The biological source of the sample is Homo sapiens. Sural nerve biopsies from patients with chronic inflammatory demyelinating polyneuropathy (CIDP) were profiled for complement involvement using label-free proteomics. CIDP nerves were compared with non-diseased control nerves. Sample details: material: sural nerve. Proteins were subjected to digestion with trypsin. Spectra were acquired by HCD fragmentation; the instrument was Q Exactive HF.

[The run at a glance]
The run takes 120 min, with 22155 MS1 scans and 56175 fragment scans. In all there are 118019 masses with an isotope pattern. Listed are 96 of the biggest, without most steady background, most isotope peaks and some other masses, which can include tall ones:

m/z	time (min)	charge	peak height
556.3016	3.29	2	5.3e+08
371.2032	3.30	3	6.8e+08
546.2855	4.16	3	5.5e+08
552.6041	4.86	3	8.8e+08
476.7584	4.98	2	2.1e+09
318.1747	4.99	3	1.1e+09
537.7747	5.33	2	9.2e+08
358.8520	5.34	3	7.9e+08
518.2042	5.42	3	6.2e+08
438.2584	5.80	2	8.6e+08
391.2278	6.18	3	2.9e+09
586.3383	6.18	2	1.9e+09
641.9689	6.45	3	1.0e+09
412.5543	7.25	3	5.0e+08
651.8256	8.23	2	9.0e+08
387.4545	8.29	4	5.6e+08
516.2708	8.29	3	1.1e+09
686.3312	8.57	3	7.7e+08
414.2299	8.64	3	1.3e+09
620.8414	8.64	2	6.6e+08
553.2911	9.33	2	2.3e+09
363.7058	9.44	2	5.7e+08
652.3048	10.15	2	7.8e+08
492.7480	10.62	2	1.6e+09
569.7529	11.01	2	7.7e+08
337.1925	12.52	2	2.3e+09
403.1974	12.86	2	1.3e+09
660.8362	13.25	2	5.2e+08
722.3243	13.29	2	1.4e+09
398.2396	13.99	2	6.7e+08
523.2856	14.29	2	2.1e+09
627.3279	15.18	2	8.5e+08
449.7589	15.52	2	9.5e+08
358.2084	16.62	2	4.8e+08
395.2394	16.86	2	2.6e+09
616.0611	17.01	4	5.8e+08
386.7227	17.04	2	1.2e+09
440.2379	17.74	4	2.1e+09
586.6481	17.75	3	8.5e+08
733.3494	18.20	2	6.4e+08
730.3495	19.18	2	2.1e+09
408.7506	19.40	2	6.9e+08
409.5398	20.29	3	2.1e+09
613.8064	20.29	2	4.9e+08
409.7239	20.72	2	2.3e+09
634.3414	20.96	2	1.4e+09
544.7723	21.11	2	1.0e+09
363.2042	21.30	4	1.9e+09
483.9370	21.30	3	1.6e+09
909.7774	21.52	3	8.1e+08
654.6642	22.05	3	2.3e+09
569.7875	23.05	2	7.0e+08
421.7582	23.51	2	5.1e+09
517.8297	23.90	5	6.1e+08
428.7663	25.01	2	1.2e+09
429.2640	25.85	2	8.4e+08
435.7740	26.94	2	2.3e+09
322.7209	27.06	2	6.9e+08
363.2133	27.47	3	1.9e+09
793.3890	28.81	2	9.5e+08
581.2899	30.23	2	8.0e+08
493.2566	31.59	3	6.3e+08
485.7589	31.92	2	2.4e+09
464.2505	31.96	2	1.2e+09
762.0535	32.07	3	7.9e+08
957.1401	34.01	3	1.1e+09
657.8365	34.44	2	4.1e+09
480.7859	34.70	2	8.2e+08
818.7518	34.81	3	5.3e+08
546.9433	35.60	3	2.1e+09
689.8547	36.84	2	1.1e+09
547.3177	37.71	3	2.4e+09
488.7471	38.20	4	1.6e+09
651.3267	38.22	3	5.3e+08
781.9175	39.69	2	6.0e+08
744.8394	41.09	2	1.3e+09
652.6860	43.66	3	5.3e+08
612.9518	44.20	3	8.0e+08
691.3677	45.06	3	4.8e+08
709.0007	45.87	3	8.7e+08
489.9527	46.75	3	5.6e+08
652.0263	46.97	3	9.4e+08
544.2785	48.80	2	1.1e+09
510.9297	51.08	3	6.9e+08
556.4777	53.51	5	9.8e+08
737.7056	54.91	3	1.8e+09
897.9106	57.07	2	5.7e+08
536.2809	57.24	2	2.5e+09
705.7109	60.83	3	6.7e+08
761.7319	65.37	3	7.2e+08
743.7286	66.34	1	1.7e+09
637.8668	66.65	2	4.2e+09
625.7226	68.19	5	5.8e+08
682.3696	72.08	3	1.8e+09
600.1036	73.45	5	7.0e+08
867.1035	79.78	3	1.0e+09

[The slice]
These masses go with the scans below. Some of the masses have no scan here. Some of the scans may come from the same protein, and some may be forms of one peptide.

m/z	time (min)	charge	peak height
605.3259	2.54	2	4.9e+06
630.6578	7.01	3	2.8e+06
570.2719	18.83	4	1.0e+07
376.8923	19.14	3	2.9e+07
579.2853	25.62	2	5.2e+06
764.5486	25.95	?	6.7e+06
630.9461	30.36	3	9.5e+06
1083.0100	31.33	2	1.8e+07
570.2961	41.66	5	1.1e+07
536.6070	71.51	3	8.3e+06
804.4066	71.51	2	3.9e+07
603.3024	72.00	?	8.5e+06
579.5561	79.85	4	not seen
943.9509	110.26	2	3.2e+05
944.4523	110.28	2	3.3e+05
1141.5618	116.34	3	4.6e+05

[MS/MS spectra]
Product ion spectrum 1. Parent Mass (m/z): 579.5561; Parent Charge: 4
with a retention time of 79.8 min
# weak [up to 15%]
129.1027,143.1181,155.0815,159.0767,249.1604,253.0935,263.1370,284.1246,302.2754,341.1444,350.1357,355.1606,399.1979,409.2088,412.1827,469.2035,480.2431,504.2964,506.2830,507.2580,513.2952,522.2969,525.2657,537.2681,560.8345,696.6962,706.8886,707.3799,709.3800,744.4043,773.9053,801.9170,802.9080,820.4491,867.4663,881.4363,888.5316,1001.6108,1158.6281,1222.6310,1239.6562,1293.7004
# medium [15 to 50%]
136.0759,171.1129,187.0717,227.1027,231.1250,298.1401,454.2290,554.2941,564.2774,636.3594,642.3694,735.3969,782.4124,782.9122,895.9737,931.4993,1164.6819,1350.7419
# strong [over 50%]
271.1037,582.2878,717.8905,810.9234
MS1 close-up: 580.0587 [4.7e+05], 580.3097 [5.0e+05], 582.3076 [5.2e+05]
Fragment annotation:
y2+	271.10
y3+	399.20
y8++	506.28
y9+	1158.63
y10++	636.36
y11++	717.89
y12++	782.41
y13++	810.92
y14++	867.47
y15++	895.97
y16++	931.50
y18+++	696.70
b2+	171.11
b5+	454.23
b6+	525.27
b7+	582.29
b10+	881.44
y2-H2O+	253.09
y12-NH3++	773.91
y13-H2O++	801.92
b6-H2O+	507.26
b7-H2O+	564.28
a2+	143.12
a7+	554.29
internal GP	155.08
internal GE-CO	159.08
internal GE	187.07
internal PE	227.10
internal GPE	284.12
internal PEA	298.14
internal GGPE	341.14
internal GEY	350.14
internal GPEA	355.16
immonium Y	136.08
y12++ isotope	782.91
Peptide: LGGPEAGLGEYLFERLTLKHD (confident, 99%)
Protein: Ferritin light chain (FTL, P02792)

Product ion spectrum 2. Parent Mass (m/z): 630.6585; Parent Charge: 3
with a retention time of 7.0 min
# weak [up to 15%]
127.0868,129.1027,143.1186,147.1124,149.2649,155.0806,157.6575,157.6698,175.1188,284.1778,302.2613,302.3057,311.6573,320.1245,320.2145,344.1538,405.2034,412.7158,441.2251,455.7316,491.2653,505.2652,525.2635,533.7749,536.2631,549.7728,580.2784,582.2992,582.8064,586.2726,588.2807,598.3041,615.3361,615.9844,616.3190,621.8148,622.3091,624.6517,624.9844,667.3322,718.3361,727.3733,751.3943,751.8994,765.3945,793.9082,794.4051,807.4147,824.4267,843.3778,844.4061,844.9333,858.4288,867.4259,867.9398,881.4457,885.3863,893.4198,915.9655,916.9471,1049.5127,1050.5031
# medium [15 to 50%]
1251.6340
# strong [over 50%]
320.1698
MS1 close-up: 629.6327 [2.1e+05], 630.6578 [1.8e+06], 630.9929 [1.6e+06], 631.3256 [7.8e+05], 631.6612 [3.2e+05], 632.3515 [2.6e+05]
Fragment annotation:
y1+	175.12
y7+	727.37
y8+	824.43
y8++	412.72
y9+	881.45
y9++	441.23
y13+	1251.63
y18++	867.43
b6++	320.17
b8++	405.20
b9++	455.73
b10++	505.27
b11++	533.77
b12++	582.30
b14++	667.33
b16++	765.39
b17++	793.91
b18++	858.43
y3-NH3+	344.15
b6-NH3+	622.31
b6-NH3++	311.66
b9-NH3+	893.42
b11-NH3+	1049.51
b11-NH3++	525.26
parent-H2O+++	624.65
parent-NH3+++	624.98
internal GP-CO	127.09
internal GP	155.08
b12++ isotope	582.81
b17++ isotope	794.41
Peptide: RGPRGDP(+15.99)GTVGPP(+15.99)GPVGER (leaning, 75%) / something else (doubtful, 25%)
Protein: Collagen alpha-2(V) chain (COL5A2, P05997), if the peptide is right

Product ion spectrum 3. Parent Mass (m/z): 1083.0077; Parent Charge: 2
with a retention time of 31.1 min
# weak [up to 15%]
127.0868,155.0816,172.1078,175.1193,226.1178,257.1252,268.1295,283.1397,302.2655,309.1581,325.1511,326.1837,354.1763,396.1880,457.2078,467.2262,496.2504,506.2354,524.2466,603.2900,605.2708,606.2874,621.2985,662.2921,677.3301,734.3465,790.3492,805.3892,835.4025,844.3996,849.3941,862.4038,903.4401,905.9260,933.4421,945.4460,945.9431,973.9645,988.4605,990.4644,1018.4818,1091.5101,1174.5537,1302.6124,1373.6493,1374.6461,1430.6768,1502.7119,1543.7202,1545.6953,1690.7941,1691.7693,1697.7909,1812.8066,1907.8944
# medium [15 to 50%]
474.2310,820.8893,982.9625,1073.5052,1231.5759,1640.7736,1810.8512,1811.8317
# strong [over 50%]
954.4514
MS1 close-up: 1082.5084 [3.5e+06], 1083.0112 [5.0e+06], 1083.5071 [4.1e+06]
Fragment annotation:
y1+	175.12
y4+	474.23
y5+	605.27
y6+	662.29
y7+	790.35
y8+	903.44
b19+	1691.77
y4-NH3+	457.21
Peptide: SPGPSGTPGDTGPPGLQGMP(+15.99)GER (tentative, 60%) / something else (tentative, 40%)
Protein: Collagen alpha-2(V) chain (COL5A2, P05997), if the peptide is right

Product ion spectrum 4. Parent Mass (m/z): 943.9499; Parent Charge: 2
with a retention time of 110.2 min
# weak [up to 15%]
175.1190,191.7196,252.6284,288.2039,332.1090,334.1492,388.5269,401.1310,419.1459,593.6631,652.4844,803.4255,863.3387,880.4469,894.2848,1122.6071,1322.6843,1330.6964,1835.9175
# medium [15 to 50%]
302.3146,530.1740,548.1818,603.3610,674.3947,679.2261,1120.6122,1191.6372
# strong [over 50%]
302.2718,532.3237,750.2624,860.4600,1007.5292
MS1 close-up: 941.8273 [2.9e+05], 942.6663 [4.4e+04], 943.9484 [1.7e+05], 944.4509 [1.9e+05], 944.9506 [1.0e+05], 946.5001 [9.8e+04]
Fragment annotation:
y1+	175.12
y2+	288.20
y4+	532.32
y5+	603.36
y6+	674.39
Peptide: SSDTEM(+15.99)EVFGIAAPFLR at M+1 (leaning, 70%) / something else (doubtful, 30%)
Protein: Myosin-3 (MYH3, P11055), if the peptide is right

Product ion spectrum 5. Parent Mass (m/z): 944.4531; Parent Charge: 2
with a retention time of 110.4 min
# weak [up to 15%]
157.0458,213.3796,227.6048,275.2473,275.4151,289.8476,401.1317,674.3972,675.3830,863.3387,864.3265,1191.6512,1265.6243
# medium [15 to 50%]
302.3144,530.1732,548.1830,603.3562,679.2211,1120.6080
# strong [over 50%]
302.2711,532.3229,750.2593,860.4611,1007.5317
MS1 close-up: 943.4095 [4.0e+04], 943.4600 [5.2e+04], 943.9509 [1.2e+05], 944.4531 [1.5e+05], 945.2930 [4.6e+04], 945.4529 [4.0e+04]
Fragment annotation:
y4+	532.32
y5+	603.36
y6+	674.40
Peptide: SSDTEM(+15.99)EVFGIAAPFLR at M+2 (tentative, 60%) / something else (tentative, 40%)
Protein: Myosin-3 (MYH3, P11055), if the peptide is right

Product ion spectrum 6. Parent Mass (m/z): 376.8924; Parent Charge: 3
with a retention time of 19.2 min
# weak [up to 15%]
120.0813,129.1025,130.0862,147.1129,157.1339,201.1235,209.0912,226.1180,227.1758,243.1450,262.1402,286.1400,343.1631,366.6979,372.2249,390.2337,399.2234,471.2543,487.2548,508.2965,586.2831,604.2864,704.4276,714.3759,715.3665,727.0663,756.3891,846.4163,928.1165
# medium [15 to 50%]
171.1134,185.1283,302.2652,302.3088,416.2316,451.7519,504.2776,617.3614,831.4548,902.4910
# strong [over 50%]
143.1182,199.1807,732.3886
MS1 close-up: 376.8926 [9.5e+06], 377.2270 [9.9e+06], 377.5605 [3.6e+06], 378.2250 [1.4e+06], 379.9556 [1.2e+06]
Fragment annotation:
y1+	147.11
y2+	262.14
y3+	390.23
y4+	504.28
y5+	617.36
y6+	732.39
y6++	366.70
y7+	831.45
y7++	416.23
y8+	902.49
y8++	451.75
y9++	508.30
b2+	227.18
y1-H2O+	129.10
y1-NH3+	130.09
y3-H2O+	372.22
y4-NH3+	487.25
y6-H2O+	714.38
y6-NH3+	715.37
a2+	199.18
internal AV-CO	143.12
internal IA-CO	157.13
internal AV	171.11
internal IA	185.13
internal NK	243.15
internal AVD	286.14
internal DIN	343.16
internal IAVD	399.22
internal DINK	471.25
Peptide: IIAVDINKDK (confident, 99%)
Protein: All-trans-retinol dehydrogenase [NAD(+)] ADH1B (ADH1B, P00325) (or a close relative)

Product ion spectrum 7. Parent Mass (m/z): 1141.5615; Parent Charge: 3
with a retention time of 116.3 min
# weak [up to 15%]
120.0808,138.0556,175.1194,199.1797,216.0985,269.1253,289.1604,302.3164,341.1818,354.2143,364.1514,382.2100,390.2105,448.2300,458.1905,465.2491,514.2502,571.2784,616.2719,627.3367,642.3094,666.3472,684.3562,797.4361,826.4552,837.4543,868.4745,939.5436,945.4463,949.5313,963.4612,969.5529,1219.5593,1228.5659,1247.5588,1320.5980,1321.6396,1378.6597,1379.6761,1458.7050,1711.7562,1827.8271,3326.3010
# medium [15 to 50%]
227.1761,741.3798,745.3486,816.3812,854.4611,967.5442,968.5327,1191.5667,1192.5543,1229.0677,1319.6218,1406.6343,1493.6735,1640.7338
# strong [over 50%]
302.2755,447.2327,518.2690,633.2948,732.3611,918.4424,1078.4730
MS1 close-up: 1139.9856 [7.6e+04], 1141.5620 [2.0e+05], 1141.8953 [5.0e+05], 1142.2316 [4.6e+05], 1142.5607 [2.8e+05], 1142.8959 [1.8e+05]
Fragment annotation:
y1+	175.12
y2+	289.16
y3+	390.21
y4+	447.23
y5+	518.27
y6+	633.29
y7+	732.36
y8+	918.44
y9+	1078.47
y10+	1191.57
y11+	1319.62
y12+	1406.63
y13+	1493.67
y14+	1640.73
y15+	1711.76
y22++	1228.57
b2+	227.18
b6+	684.36
b7+	797.44
b8+	854.46
b9+	967.54
y6-NH3+	616.27
y22-H2O++	1219.56
b6-H2O+	666.35
b9-H2O+	949.53
a2+	199.18
internal SQ	216.10
internal PNG	269.13
internal TFD	364.15
internal GLPN	382.21
internal VQDD	458.19
immonium F	120.08
Peptide: ILVQDDLGLPNGLTFDAFSSQLC(+57.02)WVDAGTNR (confident, 99%)
Protein: Nidogen-1 (NID1, P14543)

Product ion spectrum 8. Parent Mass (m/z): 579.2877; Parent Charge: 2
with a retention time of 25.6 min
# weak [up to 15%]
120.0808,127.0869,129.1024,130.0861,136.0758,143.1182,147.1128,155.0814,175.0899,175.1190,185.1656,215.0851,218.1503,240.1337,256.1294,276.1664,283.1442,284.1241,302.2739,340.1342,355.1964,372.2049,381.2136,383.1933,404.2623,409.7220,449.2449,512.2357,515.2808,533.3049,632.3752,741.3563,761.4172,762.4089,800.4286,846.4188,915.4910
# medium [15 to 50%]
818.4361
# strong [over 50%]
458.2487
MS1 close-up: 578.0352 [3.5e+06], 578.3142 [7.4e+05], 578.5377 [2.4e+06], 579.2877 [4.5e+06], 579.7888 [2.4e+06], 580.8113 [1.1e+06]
Fragment annotation:
y1+	175.12
y2+	276.17
y3+	404.26
y4+	533.30
y5+	632.38
y6+	761.42
y6++	381.21
y7+	818.44
y7++	409.72
y8+	915.49
y8++	458.25
b3+	340.13
y6-H2O++	372.20
y7-H2O+	800.43
y8-H2O++	449.24
a2+	215.09
internal PG-CO	127.09
internal PG	155.08
internal PGE	284.12
internal VPGE	383.19
internal PGEVE	512.24
Peptide: C(+39.99)VPGEVEKTR (leaning, 75%) / something else (doubtful, 25%)
Protein: Nidogen-1 (NID1, P14543), if the peptide is right

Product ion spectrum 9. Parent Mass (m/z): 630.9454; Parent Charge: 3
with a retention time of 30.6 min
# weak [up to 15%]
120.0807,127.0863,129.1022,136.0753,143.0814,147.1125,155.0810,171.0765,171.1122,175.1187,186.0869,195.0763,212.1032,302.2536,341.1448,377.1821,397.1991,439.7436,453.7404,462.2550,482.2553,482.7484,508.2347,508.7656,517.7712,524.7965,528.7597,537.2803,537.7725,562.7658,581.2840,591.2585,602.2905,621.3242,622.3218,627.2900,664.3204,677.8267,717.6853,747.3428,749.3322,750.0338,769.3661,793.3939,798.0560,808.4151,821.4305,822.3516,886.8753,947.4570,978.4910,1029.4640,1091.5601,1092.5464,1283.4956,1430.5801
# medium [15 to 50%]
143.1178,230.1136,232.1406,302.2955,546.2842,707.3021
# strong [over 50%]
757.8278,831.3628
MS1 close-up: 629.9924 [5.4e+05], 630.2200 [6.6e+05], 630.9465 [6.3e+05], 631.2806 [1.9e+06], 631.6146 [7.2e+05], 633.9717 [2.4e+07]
Fragment annotation:
y1+	175.12
y2+	232.14
y9++	482.75
y10++	562.77
y11++	627.29
y12++	707.30
y13++	757.83
y14++	831.36
b2+	230.11
b3+	377.18
y14-H2O++	822.35
y15-NH3++	886.88
b2-H2O+	212.10
internal IG-CO	143.12
internal IG	171.11
immonium F	120.08
Peptide: TQFTC(+57.02)EC(+57.02)SIGFRGDGR (confident, 99%)
Protein: Nidogen-1 (NID1, P14543)

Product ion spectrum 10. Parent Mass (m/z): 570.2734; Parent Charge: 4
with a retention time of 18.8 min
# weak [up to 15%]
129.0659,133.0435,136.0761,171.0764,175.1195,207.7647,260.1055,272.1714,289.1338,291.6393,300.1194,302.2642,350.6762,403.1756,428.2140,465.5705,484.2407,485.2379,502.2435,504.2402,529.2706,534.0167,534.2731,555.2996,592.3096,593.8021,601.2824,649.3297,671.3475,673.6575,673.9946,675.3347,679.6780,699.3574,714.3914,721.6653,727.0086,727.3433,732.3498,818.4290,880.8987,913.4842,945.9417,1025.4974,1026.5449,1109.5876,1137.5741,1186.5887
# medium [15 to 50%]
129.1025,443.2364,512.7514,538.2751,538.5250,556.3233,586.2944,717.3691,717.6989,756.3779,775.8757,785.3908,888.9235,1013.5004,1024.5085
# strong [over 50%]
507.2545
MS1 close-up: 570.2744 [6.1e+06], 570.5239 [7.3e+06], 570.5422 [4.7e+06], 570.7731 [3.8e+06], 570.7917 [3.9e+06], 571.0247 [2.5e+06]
Fragment annotation:
y1+	175.12
y2+	272.17
y4+	443.24
y5+	556.32
y6+	671.35
y7+	785.39
y8+	913.48
y10+	1186.59
y10++	593.80
y11++	675.33
y12++	732.35
y13++	775.88
y15++	888.92
y16++	945.94
y17+++	673.66
y18+++	727.01
b2+	260.11
b4+	502.24
b4-H2O+	484.24
b5-NH3++	291.64
internal C(+57.02)KN	403.18
immonium C(cam)	133.04
immonium Y	136.08
y17+++ isotope	673.99
y18+++ isotope	727.34
Peptide: VC(+57.02)KNPESNYC(+57.02)LKNDLGNPR (confident, 99%)
Protein: All-trans-retinol dehydrogenase [NAD(+)] ADH1B (ADH1B, P00325)

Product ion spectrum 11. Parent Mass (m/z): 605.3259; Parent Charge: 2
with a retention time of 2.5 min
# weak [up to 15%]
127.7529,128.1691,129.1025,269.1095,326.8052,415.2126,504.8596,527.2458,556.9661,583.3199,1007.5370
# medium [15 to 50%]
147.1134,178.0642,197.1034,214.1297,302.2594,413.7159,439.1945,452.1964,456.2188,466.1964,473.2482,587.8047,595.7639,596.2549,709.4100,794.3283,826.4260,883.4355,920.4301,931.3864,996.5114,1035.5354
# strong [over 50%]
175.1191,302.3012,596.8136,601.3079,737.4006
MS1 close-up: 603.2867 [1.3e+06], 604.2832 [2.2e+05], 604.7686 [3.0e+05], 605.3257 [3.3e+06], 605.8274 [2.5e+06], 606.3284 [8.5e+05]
Fragment annotation:
y1+	175.12
y4+	473.25
y6+	601.31
y8+	826.43
y8++	413.72
y9+	883.44
y10+	996.51
b2+	214.13
b8+	737.40
b11+	1035.54
y4-NH3+	456.22
b2-NH3+	197.10
a8+	709.41
a11+	1007.54
parent-NH3++	596.81
Peptide: GRLGPQGAP(+15.99)GQR (leaning, 70%) / something else (doubtful, 30%)
Protein: Collagen alpha-2(V) chain (COL5A2, P05997), if the peptide is right

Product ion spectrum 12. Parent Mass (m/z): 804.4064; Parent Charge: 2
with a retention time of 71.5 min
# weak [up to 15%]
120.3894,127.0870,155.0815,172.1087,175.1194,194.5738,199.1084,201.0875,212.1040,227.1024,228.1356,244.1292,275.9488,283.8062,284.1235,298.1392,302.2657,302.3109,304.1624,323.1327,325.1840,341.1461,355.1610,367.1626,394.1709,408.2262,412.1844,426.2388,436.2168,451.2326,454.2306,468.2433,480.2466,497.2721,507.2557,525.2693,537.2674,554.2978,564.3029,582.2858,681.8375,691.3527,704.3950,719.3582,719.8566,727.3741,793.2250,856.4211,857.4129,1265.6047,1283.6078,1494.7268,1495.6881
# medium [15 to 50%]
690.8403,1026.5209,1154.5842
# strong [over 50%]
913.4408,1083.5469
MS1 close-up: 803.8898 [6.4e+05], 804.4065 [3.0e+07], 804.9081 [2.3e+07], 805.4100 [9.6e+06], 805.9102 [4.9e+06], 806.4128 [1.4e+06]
Compared with scan 1, this peptide measures about 707.40 Da lighter. The peaks in common include that scan's b5+, b6+ and b7+. Moved by the same mass: scan 1's y9+ to 451.23 (y3+ here).
Fragment annotation:
y1+	175.12
y2+	304.16
y3+	451.23
y4+	564.30
y5+	727.37
y6+	856.42
y7+	913.44
y8+	1026.52
y9+	1083.55
y10+	1154.58
y11+	1283.61
y12++	690.84
y13++	719.36
y14+	1494.73
b3+	228.14
b4+	325.18
b5+	454.23
b6+	525.27
b7+	582.29
y11-H2O+	1265.60
y12-H2O++	681.84
b5-H2O+	436.22
b6-H2O+	507.26
a6+	497.27
internal GP-CO	127.09
internal GP	155.08
internal PE-CO	199.11
internal EA	201.09
internal GGP	212.10
internal PE	227.10
internal GPE	284.12
internal PEA	298.14
internal GGPE	341.15
internal GPEA	355.16
internal PEAGL	468.24
Peptide: LGGPEAGLGEYLFER (confident, 99%)
Protein: Ferritin light chain (FTL, P02792)

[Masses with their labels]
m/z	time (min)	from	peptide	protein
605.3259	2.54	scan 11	GRLGPQGAP(+15.99)GQR (uncertain)	COL5A2, if the peptide is right
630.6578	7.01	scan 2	RGPRGDP(+15.99)GTVGPP(+15.99)GPVGER (uncertain)	COL5A2, if the peptide is right
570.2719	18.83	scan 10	VC(+57.02)KNPESNYC(+57.02)LKNDLGNPR	ADH1B
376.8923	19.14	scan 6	IIAVDINKDK	ADH1B (or a close relative)
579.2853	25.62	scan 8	C(+39.99)VPGEVEKTR (uncertain)	NID1, if the peptide is right
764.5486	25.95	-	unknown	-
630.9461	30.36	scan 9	TQFTC(+57.02)EC(+57.02)SIGFRGDGR	NID1
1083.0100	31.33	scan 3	SPGPSGTPGDTGPPGLQGMP(+15.99)GER (uncertain)	COL5A2, if the peptide is right
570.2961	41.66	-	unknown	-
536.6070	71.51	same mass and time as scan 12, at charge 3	LGGPEAGLGEYLFER	FTL
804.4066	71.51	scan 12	LGGPEAGLGEYLFER	FTL
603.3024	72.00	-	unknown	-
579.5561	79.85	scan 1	LGGPEAGLGEYLFERLTLKHD	FTL
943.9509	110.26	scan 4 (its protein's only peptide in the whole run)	SSDTEM(+15.99)EVFGIAAPFLR at M+1 (uncertain)	MYH3, if the peptide is right (rests on one peptide)
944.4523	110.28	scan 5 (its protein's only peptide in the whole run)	SSDTEM(+15.99)EVFGIAAPFLR at M+2 (uncertain)	MYH3, if the peptide is right (rests on one peptide)
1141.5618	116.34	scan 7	ILVQDDLGLPNGLTFDAFSSQLC(+57.02)WVDAGTNR	NID1

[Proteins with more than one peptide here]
- Scans 1 and 12: 2 peptides of Ferritin light chain (FTL, P02792). These scans cover residues 155-175 of its 175 residues.
- Scans 6 and 10: 2 peptides of All-trans-retinol dehydrogenase [NAD(+)] ADH1B (ADH1B, P00325). These scans cover residues 103-121 and 220-229 of its 375 residues. 1 of the peptides could also come from a close relative.
- Scans 7 and 9: 2 peptides of Nidogen-1 (NID1, P14543). These scans cover residues 691-706 and 1102-1132 of its 1247 residues. Scan 8 may belong here too.